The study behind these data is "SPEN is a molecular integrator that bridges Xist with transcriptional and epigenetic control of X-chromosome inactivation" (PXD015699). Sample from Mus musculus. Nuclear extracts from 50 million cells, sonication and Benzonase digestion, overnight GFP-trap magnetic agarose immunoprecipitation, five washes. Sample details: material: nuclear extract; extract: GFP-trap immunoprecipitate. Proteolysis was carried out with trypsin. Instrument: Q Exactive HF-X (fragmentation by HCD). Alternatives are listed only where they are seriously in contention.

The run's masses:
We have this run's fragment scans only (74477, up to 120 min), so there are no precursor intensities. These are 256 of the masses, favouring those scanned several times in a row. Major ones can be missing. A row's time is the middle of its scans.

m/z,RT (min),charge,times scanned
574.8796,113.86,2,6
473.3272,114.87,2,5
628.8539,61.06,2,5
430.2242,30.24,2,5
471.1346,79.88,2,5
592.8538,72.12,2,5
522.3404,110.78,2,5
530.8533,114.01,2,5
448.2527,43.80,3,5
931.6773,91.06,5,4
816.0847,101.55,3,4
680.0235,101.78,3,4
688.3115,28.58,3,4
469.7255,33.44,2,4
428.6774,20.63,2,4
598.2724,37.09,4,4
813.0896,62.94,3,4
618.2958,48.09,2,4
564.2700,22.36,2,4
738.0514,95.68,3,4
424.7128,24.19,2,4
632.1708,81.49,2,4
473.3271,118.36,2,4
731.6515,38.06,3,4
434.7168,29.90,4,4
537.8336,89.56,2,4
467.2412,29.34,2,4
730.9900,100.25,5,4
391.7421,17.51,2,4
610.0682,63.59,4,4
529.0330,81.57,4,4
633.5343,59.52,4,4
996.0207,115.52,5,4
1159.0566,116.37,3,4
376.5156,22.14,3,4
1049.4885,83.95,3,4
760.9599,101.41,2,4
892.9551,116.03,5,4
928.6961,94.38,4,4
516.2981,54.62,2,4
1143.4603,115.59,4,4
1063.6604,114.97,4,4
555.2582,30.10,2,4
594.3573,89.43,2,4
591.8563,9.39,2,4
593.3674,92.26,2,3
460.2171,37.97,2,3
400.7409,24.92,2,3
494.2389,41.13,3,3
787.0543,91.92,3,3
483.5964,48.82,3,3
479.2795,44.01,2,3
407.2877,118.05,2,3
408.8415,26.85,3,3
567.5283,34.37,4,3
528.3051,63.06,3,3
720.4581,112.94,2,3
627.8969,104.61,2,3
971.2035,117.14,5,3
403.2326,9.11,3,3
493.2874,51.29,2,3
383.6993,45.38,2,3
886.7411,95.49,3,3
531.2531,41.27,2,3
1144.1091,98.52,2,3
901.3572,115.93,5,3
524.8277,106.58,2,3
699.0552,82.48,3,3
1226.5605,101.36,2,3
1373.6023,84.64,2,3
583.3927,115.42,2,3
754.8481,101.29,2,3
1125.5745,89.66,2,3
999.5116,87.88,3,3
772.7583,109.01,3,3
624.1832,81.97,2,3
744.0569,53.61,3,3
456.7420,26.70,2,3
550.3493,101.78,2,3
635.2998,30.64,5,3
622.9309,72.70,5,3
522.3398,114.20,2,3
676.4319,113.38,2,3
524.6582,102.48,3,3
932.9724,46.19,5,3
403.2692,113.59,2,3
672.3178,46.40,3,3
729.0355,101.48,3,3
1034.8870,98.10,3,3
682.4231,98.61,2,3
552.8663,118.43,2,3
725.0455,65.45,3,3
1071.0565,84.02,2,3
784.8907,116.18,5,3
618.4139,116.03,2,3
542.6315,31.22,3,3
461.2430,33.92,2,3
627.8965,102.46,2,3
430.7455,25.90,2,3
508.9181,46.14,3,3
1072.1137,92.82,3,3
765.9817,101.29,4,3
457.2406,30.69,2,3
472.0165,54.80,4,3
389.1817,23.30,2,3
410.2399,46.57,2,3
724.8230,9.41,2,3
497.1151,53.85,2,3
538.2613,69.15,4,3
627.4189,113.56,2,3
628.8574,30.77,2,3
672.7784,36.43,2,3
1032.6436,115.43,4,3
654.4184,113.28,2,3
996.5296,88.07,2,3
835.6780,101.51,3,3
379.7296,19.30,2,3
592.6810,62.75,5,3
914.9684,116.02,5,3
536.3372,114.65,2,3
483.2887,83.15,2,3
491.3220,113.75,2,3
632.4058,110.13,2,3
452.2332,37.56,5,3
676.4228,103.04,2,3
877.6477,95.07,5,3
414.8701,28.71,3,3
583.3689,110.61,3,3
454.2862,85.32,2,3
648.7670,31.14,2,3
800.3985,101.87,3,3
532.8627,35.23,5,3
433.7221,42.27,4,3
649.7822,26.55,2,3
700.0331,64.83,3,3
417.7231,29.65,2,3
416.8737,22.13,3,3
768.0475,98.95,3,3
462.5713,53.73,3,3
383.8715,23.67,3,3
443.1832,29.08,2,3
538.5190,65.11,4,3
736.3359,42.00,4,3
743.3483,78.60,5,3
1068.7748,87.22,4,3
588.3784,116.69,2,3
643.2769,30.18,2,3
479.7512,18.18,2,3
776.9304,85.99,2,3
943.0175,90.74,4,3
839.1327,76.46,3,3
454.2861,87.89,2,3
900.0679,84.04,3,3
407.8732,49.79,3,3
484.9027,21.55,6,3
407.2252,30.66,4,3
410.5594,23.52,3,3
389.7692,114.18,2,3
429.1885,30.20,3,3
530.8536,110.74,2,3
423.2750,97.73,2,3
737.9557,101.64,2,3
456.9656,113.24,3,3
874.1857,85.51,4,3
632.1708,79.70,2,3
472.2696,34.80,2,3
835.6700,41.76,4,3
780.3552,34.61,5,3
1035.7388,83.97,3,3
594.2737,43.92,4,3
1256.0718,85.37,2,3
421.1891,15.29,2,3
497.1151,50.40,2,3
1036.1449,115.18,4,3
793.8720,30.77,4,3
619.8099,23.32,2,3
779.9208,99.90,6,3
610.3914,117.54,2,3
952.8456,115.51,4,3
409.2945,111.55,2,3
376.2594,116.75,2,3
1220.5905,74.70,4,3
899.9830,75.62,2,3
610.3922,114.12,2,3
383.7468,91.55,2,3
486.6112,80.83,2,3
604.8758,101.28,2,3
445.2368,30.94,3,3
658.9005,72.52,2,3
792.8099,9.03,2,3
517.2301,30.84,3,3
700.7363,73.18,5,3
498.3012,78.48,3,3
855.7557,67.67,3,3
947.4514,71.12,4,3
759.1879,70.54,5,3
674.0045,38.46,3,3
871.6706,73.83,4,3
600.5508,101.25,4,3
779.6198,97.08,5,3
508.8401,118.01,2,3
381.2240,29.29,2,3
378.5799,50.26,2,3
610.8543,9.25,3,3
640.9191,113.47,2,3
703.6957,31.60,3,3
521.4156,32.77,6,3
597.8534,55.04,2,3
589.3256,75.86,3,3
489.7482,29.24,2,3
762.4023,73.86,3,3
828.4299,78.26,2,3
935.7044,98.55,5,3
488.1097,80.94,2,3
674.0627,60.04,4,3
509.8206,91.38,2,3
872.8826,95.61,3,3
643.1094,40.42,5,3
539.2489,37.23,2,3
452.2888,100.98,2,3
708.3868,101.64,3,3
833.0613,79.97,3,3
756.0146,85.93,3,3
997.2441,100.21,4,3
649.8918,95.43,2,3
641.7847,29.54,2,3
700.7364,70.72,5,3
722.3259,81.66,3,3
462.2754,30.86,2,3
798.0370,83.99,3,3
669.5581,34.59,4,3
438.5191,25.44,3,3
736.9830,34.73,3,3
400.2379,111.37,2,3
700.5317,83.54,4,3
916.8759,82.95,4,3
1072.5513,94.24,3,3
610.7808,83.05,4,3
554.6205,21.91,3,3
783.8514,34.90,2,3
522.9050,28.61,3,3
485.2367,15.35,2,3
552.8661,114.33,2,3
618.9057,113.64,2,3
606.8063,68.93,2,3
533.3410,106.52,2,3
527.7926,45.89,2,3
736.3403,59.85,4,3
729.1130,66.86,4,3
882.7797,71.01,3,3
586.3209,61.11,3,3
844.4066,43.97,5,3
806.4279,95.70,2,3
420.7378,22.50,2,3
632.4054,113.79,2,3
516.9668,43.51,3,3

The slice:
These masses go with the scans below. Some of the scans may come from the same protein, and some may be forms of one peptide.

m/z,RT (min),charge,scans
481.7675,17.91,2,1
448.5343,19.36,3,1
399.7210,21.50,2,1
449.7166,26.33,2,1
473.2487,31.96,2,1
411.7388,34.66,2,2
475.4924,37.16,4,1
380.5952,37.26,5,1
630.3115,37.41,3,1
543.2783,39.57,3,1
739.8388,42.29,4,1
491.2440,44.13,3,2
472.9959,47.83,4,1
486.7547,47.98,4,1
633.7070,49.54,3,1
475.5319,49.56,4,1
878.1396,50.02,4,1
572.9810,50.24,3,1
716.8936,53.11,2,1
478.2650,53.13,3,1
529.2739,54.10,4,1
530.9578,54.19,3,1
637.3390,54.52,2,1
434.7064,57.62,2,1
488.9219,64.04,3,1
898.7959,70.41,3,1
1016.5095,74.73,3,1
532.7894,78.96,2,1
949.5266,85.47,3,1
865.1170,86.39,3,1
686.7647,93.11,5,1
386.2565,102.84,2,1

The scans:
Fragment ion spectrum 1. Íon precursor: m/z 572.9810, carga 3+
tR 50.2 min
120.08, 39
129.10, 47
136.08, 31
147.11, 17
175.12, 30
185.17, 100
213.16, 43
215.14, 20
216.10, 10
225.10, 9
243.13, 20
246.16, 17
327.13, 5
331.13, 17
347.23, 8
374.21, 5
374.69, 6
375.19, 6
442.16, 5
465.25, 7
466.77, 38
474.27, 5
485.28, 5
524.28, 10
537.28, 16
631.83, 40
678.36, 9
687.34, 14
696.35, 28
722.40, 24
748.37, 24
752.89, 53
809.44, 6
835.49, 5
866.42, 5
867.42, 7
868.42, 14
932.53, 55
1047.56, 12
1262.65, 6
Candidates: {"VILESQDPLGKYQAR": "near certain"}
What each peak is:
Imm-Y	136.08
y1	175.12
a2	185.17
b2	213.16
int(LE-CO)	215.14
int(SQ)	216.10
int(LE)	243.13
y2	246.16
int(SQD)	331.13
y3	374.21
y8^2	466.77
y9^2	524.28
y4	537.28
y11^2	631.83
y12-H2O^2	687.34
y12^2	696.35
y6	722.40
y13^2	752.89
y14^2	809.44
y8	932.53
y9	1047.56
y11	1262.65

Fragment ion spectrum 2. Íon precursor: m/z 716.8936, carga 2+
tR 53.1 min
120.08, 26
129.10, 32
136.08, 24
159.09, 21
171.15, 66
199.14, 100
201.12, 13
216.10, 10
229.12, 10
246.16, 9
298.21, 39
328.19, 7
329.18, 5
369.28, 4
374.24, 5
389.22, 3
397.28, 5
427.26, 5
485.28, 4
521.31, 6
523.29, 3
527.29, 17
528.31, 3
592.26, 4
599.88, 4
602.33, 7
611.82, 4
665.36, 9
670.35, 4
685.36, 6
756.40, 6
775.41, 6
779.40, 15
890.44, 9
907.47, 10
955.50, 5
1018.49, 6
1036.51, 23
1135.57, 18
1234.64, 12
Candidates: {"VVVVEQNGSFQVK": "near certain"}
What each peak is:
Imm-F	120.08
y1-H2O	129.10
a2	171.15
b2	199.14
int(VE-CO)	201.12
int(VE)	229.12
b3	298.21
int(VVE)	328.19
a4	369.28
y3	374.24
b4	397.28
int(VVVE)	427.26
y4	521.31
y6	665.36
y7	779.40
y8-NH3	890.44
y8	907.47
y9-H2O	1018.49
y9	1036.51
y10	1135.57
y11	1234.64

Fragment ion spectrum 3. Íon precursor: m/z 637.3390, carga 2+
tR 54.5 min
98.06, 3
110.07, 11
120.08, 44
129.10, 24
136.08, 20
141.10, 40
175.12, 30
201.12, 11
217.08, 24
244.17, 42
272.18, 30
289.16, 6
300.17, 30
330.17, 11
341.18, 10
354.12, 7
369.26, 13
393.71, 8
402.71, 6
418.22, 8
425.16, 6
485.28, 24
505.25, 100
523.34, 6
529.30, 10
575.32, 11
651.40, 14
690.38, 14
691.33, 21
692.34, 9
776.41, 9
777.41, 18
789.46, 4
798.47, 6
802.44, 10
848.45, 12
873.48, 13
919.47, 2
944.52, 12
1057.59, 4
Candidates: {"SELAANLGLTER": "near certain"}
What each peak is:
y1	175.12
b2	217.08
b3	330.17
y5	575.32
y7	802.44
y8	873.48
y9	944.52
y10	1057.59

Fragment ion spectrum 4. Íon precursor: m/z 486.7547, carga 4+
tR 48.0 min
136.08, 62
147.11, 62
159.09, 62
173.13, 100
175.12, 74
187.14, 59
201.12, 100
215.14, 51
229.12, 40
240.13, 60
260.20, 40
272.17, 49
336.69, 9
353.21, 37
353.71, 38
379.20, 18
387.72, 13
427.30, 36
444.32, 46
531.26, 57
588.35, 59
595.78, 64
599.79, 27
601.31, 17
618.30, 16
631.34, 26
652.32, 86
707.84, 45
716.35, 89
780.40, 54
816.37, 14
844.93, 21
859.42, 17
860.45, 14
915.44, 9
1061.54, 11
Candidates: {"AALEKQIEEVNEQMRR": "near certain"}
What each peak is:
y1	175.12
y8^2	531.26
y9^2	595.78
y14^3	601.31
y10^2	652.32
y11-NH3^2	707.84
y11^2	716.35
y12^2	780.40
y6-NH3	816.37
y13^2	844.93
y7-NH3	915.44

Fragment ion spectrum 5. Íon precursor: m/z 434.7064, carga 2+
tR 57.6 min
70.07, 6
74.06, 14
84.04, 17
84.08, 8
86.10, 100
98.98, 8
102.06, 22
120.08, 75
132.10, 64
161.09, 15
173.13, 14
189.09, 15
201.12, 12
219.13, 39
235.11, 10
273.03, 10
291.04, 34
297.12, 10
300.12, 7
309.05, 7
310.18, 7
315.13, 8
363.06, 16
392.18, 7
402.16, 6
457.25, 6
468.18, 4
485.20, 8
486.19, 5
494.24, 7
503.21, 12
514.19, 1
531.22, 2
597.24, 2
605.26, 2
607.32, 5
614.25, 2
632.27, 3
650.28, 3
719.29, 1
Candidates: {"TSEGQFSL": "near certain"}
What each peak is:
a1	74.06
Imm-E-H2O	84.04
Imm-L/I	86.10
Imm-E	102.06
Imm-F	120.08
y1	132.10
a2	161.09
b2	189.09
y2-H2O	201.12
y2	219.13
int(FS)	235.11
int(EGQ-H2O)	297.12
b3-H2O	300.12
int(EGQ)	315.13
int(SEGQ)	402.16
b5-H2O	485.20
b5	503.21
b6-H2O	632.27
b6	650.28

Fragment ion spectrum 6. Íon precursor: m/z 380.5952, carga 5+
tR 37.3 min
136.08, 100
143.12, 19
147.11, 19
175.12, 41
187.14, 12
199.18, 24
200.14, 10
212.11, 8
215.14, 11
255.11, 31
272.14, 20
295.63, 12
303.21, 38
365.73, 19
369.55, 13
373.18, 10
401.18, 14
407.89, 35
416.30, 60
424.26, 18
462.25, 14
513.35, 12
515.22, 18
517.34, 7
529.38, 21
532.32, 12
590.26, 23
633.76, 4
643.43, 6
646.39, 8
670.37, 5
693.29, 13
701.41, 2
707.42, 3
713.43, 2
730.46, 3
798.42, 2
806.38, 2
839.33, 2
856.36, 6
Candidates: {"DRENYDRGYSNLLKR": "near certain"}
What each peak is:
Imm-Y	136.08
y1	175.12
y3-NH3^2	200.14
b2-NH3	255.11
b2	272.14
y2	303.21
y6^2	365.73
y9^3	369.55
a3	373.18
b3	401.18
y10^3	407.89
y3	416.30
y11^3	462.25
b4	515.22
y4	529.38
y5	643.43
y6-NH3	713.43
y6	730.46

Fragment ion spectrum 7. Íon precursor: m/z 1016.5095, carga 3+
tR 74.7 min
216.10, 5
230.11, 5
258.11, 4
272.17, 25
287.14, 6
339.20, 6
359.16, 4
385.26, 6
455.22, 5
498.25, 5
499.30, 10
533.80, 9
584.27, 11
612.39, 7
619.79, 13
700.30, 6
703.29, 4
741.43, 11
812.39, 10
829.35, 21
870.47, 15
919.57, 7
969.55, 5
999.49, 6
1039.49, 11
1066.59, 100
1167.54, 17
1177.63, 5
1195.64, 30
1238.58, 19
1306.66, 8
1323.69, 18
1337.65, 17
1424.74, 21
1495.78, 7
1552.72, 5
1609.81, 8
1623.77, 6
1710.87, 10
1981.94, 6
Candidates: {"VNFHSDEPLQAVTNATQEPVEEINLPR": "near certain"}
What each peak is:
int(TN)	216.10
int(TQ)	230.11
int(QE)	258.11
y2	272.17
int(TNA)	287.14
int(PLQ)	339.20
int(TQE)	359.16
y3	385.26
b4	498.25
y4	499.30
y9^2	533.80
b10^2	584.27
y5	612.39
b11^2	619.79
b6	700.30
y6	741.43
b15^2	812.39
b7	829.35
y7	870.47
y8	969.55
b9	1039.49
y9	1066.59
b10	1167.54
y10-H2O	1177.63
y10	1195.64
b11	1238.58
y11-NH3	1306.66
y11	1323.69
b12	1337.65
y12	1424.74
y13	1495.78
b14	1552.72
y14	1609.81
b15	1623.77
y15	1710.87
b18	1981.94

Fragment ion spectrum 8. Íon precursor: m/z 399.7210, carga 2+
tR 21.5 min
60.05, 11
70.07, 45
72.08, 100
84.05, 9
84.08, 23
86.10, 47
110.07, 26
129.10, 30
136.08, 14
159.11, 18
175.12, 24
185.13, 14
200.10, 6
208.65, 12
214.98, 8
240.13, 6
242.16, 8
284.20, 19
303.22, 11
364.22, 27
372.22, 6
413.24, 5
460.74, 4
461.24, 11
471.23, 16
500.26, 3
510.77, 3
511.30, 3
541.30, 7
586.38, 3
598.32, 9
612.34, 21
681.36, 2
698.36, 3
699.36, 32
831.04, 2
Candidates: {"VSAQEVR[Label:13C(6)15N(4)]": "near certain"}
What each peak is:
Imm-S	60.05
Imm-V	72.08
Imm-E-H2O	84.05
a2	159.11
y1	185.13
b3-H2O	240.13
y2	284.20
y3	413.24
y4	541.30
y5	612.34
y6-H2O	681.36
y6	699.36

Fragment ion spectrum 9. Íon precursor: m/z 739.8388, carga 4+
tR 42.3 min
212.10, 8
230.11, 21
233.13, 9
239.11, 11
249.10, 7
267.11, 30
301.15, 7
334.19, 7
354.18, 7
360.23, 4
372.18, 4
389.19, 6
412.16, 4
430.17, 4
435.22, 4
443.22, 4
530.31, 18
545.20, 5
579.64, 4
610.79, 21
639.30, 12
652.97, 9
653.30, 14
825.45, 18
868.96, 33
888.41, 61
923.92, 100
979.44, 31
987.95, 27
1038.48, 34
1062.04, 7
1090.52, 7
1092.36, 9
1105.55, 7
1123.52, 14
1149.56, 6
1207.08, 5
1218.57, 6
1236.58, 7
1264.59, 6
Candidates: {"HEYDDSSEEQSAEIRGQLQSHGVQAR": "very likely"}
What each peak is:
a2	239.11
b2-H2O	249.10
b2	267.11
y6^2	334.19
b3-H2O	412.16
b3	430.17
y5	530.31
b4	545.20
y16^3	579.64
y15^2	825.45
y16^2	868.96
y19^2	1062.04
b9	1092.36
y20^2	1105.55

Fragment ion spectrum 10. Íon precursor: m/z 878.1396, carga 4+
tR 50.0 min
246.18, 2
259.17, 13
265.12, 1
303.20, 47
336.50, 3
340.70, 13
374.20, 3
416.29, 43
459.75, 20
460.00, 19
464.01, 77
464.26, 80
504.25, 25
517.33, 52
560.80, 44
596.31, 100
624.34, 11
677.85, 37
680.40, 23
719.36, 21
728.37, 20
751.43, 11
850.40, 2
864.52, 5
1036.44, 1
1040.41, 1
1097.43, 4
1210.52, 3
Candidates: no peptide assigned

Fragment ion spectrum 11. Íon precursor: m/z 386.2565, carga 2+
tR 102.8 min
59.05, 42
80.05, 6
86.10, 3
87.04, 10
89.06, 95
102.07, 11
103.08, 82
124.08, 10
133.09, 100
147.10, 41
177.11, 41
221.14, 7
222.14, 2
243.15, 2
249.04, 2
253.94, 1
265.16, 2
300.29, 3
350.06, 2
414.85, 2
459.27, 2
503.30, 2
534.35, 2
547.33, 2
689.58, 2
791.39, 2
Candidates: unidentified

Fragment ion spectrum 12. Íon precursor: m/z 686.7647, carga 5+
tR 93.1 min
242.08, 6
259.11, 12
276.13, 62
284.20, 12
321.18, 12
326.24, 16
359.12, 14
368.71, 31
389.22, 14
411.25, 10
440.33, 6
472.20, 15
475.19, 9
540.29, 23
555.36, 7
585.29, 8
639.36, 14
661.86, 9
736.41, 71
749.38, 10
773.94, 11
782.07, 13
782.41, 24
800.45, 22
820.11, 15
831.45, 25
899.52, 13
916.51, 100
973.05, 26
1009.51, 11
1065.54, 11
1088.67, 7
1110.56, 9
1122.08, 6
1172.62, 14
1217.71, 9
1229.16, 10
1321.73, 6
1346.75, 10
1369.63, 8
Candidates: {"FQILNDEIITILDKYLKSGDGESTPVEHVR": "very likely"}
What each peak is:
b2-NH3	259.11
b2	276.13
int(NDE)	359.12
y6^2	368.71
b3	389.22
y3	411.25
int(LNDE)	472.20
y4	540.29
y5	639.36
y6	736.41
y21^3	782.07
y21^3 iso1	782.41
y19^2	1065.54
y10	1110.56
y20^2	1122.08
y21^2	1172.62
y22^2	1229.16
y13	1369.63
Likely co-fragmented peptide: ILGLDSLEEVLNTKLVSSK (3+), giving b3 284.20, y3 321.18, y10 1088.67, y11 1217.71, y12 1346.75

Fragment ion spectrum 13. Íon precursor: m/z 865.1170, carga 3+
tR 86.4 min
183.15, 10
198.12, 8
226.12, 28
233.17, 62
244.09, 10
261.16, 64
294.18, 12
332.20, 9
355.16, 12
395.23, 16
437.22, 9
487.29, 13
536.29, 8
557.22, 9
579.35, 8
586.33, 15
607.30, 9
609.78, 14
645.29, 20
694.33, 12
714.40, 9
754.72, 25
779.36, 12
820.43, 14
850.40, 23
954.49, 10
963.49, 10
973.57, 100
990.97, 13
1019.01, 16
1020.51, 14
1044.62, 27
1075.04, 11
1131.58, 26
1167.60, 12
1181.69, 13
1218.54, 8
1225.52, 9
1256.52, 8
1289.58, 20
Candidates: {"LFAPQESDTLFYHAPPLSAITFK": "very likely"}
What each peak is:
int(PQ-CO)	198.12
int(PQ)	226.12
a2	233.17
b2	261.16
y2	294.18
b3	332.20
int(PQE)	355.16
y3	395.23
y9^2	487.29
y5	579.35
y20^3	754.72
b15-H2O^2	850.40
y17^2	954.49
y9	973.57
y18^2	1019.01
y10	1044.62
y20^2	1131.58
y11	1181.69

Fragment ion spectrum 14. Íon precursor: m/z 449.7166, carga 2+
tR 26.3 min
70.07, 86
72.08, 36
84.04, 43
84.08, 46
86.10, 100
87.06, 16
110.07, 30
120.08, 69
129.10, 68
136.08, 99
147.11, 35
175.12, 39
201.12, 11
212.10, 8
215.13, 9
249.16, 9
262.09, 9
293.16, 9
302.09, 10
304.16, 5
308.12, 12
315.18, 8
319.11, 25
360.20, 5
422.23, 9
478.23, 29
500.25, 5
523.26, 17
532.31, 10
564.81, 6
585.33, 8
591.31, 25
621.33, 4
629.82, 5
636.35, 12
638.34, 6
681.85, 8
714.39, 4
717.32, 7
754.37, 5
Candidates: {"SGYLSSER": "near certain"}
What each peak is:
Imm-E-H2O	84.04
Imm-L/I	86.10
Imm-Y	136.08
y1	175.12
y2	304.16
b3	308.12
y4	478.23
y5	591.31
y6	754.37

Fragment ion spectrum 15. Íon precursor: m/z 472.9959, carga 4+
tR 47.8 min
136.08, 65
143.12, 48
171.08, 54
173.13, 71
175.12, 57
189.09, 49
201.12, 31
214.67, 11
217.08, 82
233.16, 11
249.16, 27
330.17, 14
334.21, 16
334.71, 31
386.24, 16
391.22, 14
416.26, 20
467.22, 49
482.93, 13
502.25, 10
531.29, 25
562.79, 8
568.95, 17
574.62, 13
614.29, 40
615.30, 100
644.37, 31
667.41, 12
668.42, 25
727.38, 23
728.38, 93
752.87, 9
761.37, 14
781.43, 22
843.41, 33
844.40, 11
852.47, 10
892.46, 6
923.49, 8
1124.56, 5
Candidates: {"TDAGVHALSNAAHLDIQR": "very likely"}
What each peak is:
y1	175.12
a2	189.09
b2	217.08
y6^2	391.22
y3	416.26
y4	531.29
y10^2	562.79
b13-H2O^2	614.29
y5	644.37
y6	781.43
y7	852.47
y10	1124.56

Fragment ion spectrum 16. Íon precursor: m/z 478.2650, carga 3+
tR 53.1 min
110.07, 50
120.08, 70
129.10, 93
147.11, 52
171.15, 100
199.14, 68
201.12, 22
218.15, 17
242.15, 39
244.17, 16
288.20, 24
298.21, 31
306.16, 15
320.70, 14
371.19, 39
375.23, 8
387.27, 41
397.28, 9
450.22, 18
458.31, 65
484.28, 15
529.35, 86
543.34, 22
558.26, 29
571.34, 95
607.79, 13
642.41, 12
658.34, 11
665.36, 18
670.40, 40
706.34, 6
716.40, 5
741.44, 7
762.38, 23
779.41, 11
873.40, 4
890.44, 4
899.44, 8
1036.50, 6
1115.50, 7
The same neutral mass as scan 2, in a different charge state and at about the same time. Shared peaks include scan 2's b2, b3, b4, y6 and y7.
Candidates: {"VVVVEQNGSFQVK": "near certain"}
What each peak is:
Imm-F	120.08
y1-H2O	129.10
y1	147.11
a2	171.15
b2	199.14
b3	298.21
b4	397.28
y6	665.36
y7-NH3	762.38
y7	779.41
y8-NH3	890.44

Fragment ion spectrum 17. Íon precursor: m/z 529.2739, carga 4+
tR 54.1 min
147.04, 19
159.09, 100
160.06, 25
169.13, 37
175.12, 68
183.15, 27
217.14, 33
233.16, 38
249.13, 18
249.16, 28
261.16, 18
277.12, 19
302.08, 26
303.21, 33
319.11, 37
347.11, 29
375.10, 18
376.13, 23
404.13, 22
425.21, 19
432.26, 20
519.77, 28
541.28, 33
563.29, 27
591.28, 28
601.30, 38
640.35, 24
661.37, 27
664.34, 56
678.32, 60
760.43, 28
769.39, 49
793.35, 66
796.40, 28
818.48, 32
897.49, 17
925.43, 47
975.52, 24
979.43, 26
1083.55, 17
Candidates: {"FLESNPVMIDAKEVSAAHR": "near certain"}
What each peak is:
y1	175.12
a2	233.16
b2	261.16
y5	541.28
b5	591.28
y6	640.35
y12^2	664.34
y7	769.39
y8	897.49
y10	1083.55

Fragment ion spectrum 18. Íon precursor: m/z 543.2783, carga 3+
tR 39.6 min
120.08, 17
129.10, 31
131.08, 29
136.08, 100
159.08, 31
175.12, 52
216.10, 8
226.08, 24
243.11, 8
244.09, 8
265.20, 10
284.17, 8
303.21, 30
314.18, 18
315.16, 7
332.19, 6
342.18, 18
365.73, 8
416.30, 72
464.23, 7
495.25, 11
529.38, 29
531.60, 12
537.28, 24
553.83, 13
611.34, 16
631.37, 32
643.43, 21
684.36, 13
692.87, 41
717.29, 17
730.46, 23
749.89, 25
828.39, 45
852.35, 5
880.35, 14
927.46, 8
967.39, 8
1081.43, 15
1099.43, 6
Against scan 6, this peptide measures about 271.13 Da lighter. Shared peaks include scan 6's y1, y2, y3, y4, y5, y6 and y6^2. Moved by the same mass: that scan's b4 to 244.09 (b2 here).
Candidates: {"ENYDRGYSNLLKR": "near certain"}
What each peak is:
Imm-Y	136.08
y1	175.12
a2	216.10
b2-H2O	226.08
b2	244.09
y4^2	265.20
y2	303.21
y6^2	365.73
y3	416.30
int(RGYS)	464.23
y4	529.38
precursor-H2O^3	537.28
y9^2	553.83
y10^2	611.34
y5	643.43
y11-NH3^2	684.36
y11^2	692.87
b6-H2O	717.29
y6	730.46
y12^2	749.89
b7-H2O	880.35
b8-H2O	967.39
b9-H2O	1081.43
Likely co-fragmented peptide: SAVGFEYQGK (2+), giving b2 159.08, b4 315.16, y3 332.19, y4 495.25, y7 828.39, y8 927.46

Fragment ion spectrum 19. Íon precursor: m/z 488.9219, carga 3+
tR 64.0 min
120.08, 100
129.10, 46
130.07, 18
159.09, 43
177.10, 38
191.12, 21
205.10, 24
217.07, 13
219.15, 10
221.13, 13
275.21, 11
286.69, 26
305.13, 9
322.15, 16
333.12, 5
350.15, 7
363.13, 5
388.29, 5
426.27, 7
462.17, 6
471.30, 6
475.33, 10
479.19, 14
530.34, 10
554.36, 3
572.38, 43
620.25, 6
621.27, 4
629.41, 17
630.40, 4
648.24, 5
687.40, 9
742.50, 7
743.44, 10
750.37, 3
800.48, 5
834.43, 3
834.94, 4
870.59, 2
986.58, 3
Candidates: {"WYEWLDPSIKK": "near certain"}
What each peak is:
y1-H2O	129.10
Imm-W	159.09
y2	275.21
y5^2	286.69
a2	322.15
b2	350.15
y3	388.29
int(PSIK)	426.27
y4	475.33
b3	479.19
y5-H2O	554.36
y5	572.38
y6	687.40
y7	800.48
y8	986.58

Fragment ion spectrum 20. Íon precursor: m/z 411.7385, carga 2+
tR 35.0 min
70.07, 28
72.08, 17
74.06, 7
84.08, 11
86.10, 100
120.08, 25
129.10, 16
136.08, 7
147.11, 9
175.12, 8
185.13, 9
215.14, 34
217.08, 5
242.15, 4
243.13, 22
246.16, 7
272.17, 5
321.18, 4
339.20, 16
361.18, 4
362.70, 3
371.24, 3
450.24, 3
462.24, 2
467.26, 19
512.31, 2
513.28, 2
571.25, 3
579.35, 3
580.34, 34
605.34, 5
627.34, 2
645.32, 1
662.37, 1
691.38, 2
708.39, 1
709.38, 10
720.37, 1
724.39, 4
Candidates: {"IAEAVPGR[Label:13C(6)15N(4)]": "toss-up", "LTFDKAK": "long shot"}
Different peptides fit this precursor.
What each peak is, taking the likeliest candidate:
Imm-P	70.07
Imm-V	72.08
Imm-L/I	86.10
b2	185.13
y2	242.15
y3	339.20
y7-H2O	691.38
y7	709.38

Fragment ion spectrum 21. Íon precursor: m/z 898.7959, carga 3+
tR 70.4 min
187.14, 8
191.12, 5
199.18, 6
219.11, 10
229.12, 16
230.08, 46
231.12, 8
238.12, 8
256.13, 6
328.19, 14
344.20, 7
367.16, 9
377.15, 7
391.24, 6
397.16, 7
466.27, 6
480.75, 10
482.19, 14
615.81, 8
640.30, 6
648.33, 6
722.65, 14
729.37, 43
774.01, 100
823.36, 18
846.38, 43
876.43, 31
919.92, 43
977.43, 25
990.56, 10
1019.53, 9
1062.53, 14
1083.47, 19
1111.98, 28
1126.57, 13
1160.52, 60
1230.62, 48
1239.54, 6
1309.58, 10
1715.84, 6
Candidates: {"VEVVSPATPVPSETAPASVFPQNGSAR": "very likely"}
What each peak is:
b2	229.12
int(SPA-H2O)	238.12
int(SPA)	256.13
b3	328.19
int(VFP)	344.20
int(PATPV)	466.27
y12^2	615.81
y7	729.37
y8	876.43
y10	1062.53
y12	1230.62
y17	1715.84

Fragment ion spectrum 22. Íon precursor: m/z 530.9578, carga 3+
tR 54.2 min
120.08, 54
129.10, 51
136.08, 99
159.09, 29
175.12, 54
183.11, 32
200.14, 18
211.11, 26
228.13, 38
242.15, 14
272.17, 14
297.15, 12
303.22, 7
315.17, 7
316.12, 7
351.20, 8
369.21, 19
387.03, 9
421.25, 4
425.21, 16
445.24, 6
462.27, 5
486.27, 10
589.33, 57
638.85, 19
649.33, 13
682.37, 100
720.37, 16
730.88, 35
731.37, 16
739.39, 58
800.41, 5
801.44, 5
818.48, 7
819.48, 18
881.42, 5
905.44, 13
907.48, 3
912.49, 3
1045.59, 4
Candidates: {"LNSVDPVRFTISSR": "very likely"}
What each peak is:
Imm-F	120.08
y1	175.12
a2	200.14
b2-NH3	211.11
b2	228.13
b3-H2O	297.15
b3	315.17
y4-NH3	445.24
y4	462.27
y10^2	589.33
y11^2	638.85
y12^2	682.37
y13-NH3^2	730.88
y13^2	739.39
Likely co-fragmented peptide: RISEYAANIFYSR (3+), giving y3 425.21, b4 486.27, b5 649.33, b6 720.37, b8 905.44

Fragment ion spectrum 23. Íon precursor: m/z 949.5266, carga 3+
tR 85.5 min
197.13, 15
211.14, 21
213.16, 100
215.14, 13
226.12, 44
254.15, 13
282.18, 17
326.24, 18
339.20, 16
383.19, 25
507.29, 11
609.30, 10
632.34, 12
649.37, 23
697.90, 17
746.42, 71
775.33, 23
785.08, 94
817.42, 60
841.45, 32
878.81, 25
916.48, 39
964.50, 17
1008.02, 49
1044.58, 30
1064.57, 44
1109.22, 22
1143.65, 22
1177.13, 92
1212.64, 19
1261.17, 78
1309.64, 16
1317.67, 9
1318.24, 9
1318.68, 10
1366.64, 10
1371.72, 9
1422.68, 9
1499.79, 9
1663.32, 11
Candidates: {"LVLPAPQISDAELQEVVKVGQASEVAR": "near certain"}
What each peak is:
int(LP)	211.14
b2	213.16
int(PQ)	226.12
int(LPA)	282.18
b3	326.24
int(PQI)	339.20
int(PAPQI)	507.29
y6	632.34
y8	817.42
y25^3	878.81
y9	916.48
y19^2	1008.02
y10	1044.58
y20^2	1064.57
y11	1143.65
y22^2	1177.13
y23^2	1212.64
y24^2	1261.17

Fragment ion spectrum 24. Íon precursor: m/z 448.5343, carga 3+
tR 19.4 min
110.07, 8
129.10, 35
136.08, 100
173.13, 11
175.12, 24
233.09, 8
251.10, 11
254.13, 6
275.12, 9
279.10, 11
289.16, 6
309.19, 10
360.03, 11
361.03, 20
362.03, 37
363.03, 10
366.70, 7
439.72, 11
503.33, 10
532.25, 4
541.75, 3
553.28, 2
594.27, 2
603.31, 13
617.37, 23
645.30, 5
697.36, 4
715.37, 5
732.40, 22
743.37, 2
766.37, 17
Candidates: {"HHPYNYQDNR": "very likely"}
What each peak is:
Imm-H	110.07
Imm-Y	136.08
y1	175.12
b2	275.12
y2	289.16
y4	532.25

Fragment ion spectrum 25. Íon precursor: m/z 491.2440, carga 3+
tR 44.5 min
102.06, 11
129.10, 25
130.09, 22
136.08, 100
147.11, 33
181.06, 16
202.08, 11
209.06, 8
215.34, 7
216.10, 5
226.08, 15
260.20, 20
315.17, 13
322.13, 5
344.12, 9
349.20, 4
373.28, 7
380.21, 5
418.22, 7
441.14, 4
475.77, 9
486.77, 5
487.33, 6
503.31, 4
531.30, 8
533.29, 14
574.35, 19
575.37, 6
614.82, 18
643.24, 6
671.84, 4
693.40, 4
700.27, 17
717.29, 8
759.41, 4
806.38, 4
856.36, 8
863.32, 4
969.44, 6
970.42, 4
Compared with scan 18, this peptide measures about 156.10 Da lighter. Moved by the same mass: scan 18's y2 to 147.11 (y1 here), y3 to 260.20 (y2 here), y4 to 373.28 (y3 here), y5 to 487.33 (y4 here), y6 to 574.35 (y5 here).
Candidates: {"ENYDRGYSNLLK": "near certain"}
What each peak is:
a1	102.06
y1-H2O	129.10
y1-NH3	130.09
Imm-Y	136.08
y1	147.11
int(SN)	202.08
a2	216.10
b2-H2O	226.08
y2	260.20
int(SNL)	315.17
y3	373.28
y8^2	475.77
y4	487.33
y9^2	533.29
y5	574.35
y10^2	614.82
y11^2	671.84
b6-H2O	717.29

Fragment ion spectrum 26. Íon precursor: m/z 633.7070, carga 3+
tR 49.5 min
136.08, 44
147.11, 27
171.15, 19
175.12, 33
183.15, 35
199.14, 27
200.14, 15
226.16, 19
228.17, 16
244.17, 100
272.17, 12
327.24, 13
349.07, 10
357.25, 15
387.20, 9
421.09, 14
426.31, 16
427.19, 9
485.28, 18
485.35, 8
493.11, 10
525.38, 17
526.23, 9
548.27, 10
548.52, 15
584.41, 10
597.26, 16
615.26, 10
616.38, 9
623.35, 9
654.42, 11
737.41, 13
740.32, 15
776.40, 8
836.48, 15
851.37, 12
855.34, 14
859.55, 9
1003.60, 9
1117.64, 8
Candidates: {"KVVVVEQNGSFQVKIPK": "near certain"}
What each peak is:
y1	147.11
int(VV-CO)	171.15
int(VV)	199.14
y2-H2O	226.16
b2	228.17
y2	244.17
b3	327.24
y3	357.25
b4	426.31
b5	525.38
y5	584.41
y11^2	623.35
b6	654.42
y13^2	737.41
y15^2	836.48
y7	859.55
y9	1003.60
y10	1117.64

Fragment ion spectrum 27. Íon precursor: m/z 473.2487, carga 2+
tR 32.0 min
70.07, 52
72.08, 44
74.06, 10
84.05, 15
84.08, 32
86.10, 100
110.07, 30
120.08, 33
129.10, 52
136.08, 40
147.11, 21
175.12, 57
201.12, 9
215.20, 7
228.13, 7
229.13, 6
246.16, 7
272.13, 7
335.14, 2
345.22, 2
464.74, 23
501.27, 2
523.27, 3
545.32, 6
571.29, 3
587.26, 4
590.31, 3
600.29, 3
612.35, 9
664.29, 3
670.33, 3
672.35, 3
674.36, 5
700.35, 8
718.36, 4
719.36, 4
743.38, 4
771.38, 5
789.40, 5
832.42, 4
Candidates: {"RDEWLAR": "near certain"}
What each peak is:
Imm-E-H2O	84.05
Imm-L/I	86.10
y1	175.12
y2-NH3	229.13
y2	246.16
b2	272.13
precursor-NH3^2	464.74
y4	545.32
b4	587.26
a5	672.35
y5	674.36
b5	700.35
a6	743.38
b6	771.38
y6	789.40

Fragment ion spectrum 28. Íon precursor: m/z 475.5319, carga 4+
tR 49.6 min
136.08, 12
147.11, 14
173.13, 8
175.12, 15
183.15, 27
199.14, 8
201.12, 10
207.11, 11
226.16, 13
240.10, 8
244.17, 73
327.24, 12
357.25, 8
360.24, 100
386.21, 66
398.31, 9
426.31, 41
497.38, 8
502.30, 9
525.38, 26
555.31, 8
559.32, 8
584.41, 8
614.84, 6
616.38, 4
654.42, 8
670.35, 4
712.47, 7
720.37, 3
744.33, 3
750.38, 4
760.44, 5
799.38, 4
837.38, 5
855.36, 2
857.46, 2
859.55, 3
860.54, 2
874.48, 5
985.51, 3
Same neutral mass as scan 26, in a different charge state and at about the same time. Shared peaks include that scan's b3, b4, b5, b6, y1, y2, y3 and y5.
Candidates: {"KVVVVEQNGSFQVKIPK": "near certain"}
What each peak is:
y1	147.11
y2-H2O	226.16
y2	244.17
b3	327.24
y3	357.25
a4	398.31
b4	426.31
a5	497.38
y9^2	502.30
b5	525.38
y10^2	559.32
y5	584.41
y11-NH3^2	614.84
b6	654.42
y6	712.47

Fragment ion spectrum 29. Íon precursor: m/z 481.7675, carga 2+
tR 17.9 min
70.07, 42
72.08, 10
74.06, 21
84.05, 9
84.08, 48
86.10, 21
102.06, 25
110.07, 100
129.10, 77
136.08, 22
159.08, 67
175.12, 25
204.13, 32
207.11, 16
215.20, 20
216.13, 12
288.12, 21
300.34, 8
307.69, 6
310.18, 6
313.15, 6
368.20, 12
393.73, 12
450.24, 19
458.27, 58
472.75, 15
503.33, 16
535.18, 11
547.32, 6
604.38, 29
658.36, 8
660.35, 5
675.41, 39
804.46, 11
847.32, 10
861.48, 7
Candidates: {"TGEATSLRK": "near certain"}
What each peak is:
a1	74.06
Imm-E-H2O	84.05
Imm-K-NH3	84.08
Imm-L/I	86.10
Imm-E	102.06
y1-H2O	129.10
b2	159.08
b3	288.12
y7-H2O^2	393.73
int(TSLR)	458.27
y4	503.33
y5	604.38
y6	675.41
y7	804.46
y8	861.48

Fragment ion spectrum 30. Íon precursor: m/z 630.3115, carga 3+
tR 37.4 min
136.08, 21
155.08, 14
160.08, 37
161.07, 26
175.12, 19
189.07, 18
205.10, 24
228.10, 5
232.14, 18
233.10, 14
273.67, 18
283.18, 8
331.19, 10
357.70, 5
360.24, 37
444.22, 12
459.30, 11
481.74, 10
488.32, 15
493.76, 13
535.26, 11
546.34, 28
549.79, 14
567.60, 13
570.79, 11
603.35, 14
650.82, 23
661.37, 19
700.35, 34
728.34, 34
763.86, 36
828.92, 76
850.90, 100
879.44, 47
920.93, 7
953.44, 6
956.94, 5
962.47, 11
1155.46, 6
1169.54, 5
Candidates: {"MTGSLVSDRSHDDIVTR": "near certain"}
What each peak is:
y1	175.12
a2	205.10
b2	233.10
y4	488.32
y9^2	549.79
y5	603.35
y11^2	650.82
y12^2	700.35
y15^2	828.92
y16^2	879.44

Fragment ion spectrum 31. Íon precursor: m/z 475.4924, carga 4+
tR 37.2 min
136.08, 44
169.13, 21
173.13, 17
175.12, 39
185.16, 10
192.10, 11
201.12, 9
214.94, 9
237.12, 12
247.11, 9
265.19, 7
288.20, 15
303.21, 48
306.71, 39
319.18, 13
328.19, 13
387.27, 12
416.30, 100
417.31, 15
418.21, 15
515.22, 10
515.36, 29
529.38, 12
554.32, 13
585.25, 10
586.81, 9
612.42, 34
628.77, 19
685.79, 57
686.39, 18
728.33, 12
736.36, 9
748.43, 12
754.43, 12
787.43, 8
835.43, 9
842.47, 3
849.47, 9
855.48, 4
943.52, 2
The same neutral mass as scan 6, in a different charge state and at about the same time. Shared peaks include that scan's b4, y1, y2, y3 and y4.
Candidates: {"DRENYDRGYSNLLKR": "near certain"}
What each peak is:
Imm-Y	136.08
y1	175.12
y4^2	265.19
y2	303.21
y3	416.30
b4	515.22
y4	529.38
b9^2	585.25
b10^2	628.77
b11^2	685.79

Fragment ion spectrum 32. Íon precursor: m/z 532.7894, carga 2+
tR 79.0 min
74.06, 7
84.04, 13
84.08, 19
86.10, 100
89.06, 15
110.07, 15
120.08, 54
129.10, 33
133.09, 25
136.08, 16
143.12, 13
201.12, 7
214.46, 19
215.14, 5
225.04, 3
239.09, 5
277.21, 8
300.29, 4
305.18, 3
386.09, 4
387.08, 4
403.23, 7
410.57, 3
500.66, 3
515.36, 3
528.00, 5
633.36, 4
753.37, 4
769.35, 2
Candidates: no confident match

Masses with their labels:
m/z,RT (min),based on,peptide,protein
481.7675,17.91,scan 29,TGEATSLRK,Zdbf2
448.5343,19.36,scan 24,HHPYNYQDNR,Zdbf2
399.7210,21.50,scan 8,VSAQEVR[Label:13C(6)15N(4)],Ezr
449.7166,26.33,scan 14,SGYLSSER,Ezr
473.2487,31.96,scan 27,RDEWLAR,Dnmt3a
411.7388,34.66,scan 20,IAEAVPGR[Label:13C(6)15N(4)] (only a guess),"Dnajc2, if the peptide is right"
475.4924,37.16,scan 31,DRENYDRGYSNLLKR,Ddx5
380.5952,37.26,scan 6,DRENYDRGYSNLLKR,Ddx5
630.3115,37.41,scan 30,MTGSLVSDRSHDDIVTR,Kat5
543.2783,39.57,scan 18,ENYDRGYSNLLKR,Ddx5
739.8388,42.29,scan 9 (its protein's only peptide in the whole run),HEYDDSSEEQSAEIRGQLQSHGVQAR,Rbm10 (rests on one peptide)
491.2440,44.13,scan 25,ENYDRGYSNLLK,Ddx5
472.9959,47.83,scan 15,TDAGVHALSNAAHLDIQR,Pusl1
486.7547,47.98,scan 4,AALEKQIEEVNEQMRR,Dnajc2
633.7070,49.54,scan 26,KVVVVEQNGSFQVKIPK,Znf740
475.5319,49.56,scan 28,KVVVVEQNGSFQVKIPK,Znf740
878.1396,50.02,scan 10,unlabelled,-
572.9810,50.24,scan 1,VILESQDPLGKYQAR,Pusl1
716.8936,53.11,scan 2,VVVVEQNGSFQVK,Znf740
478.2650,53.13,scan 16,VVVVEQNGSFQVK,Znf740
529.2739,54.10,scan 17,FLESNPVMIDAKEVSAAHR,Dnmt3a
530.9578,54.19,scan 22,LNSVDPVRFTISSR,Pusl1
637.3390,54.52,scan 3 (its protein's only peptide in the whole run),SELAANLGLTER,Cdx1 (rests on one peptide)
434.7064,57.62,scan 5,TSEGQFSL,Znf740
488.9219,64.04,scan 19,WYEWLDPSIKK,Cdc5l
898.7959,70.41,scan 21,VEVVSPATPVPSETAPASVFPQNGSAR,Kat5
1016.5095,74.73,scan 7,VNFHSDEPLQAVTNATQEPVEEINLPR,Zdbf2
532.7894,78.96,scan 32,unlabelled,-
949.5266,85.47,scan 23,LVLPAPQISDAELQEVVKVGQASEVAR,Cdc5l
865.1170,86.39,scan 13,LFAPQESDTLFYHAPPLSAITFK,Zbtb21
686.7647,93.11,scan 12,FQILNDEIITILDKYLKSGDGESTPVEHVR,Cyfip1
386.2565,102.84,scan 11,unlabelled,-

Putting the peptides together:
- Scans 1, 15 and 22: 3 peptides of tRNA pseudouridine synthase-like 1 (Pusl1, A2ADA5). These scans cover residues 51-82 and 256-270 of its 291 residues.
- Scans 2, 5, 16, 26 and 28: 3 peptides of Zinc finger protein 740 (Znf740, Q6NZQ6). These scans cover residues 70-86 and 173-180 of its 180 residues.
- Scans 6, 18, 25 and 31: 3 peptides of Probable ATP-dependent RNA helicase DDX5 (Ddx5, Q61656). These scans cover residues 510-524 of its 614 residues.
- Scans 7, 24 and 29: 3 peptides of DBF4-type zinc finger-containing protein 2 homolog (Zdbf2, Q5SS00). These scans cover residues 50-59, 1302-1328 and 1704-1712 of its 2493 residues.
- Scans 8 and 14: 2 peptides of Ezrin (Ezr, P26040). These scans cover residues 65-71 and 144-151 of its 586 residues.
- Scans 17 and 27: 2 peptides of DNA (cytosine-5)-methyltransferase 3A (Dnmt3a, O88508). These scans cover residues 199-205 and 768-786 of its 908 residues.
- Scans 19 and 23: 2 peptides of Cell division cycle 5-like protein (Cdc5l, Q6A068). These scans cover residues 50-60 and 295-321 of its 802 residues.
- Scans 21 and 30: 2 peptides of Histone acetyltransferase KAT5 (Kat5, Q8CHK4). These scans cover residues 151-177 and 212-228 of its 513 residues.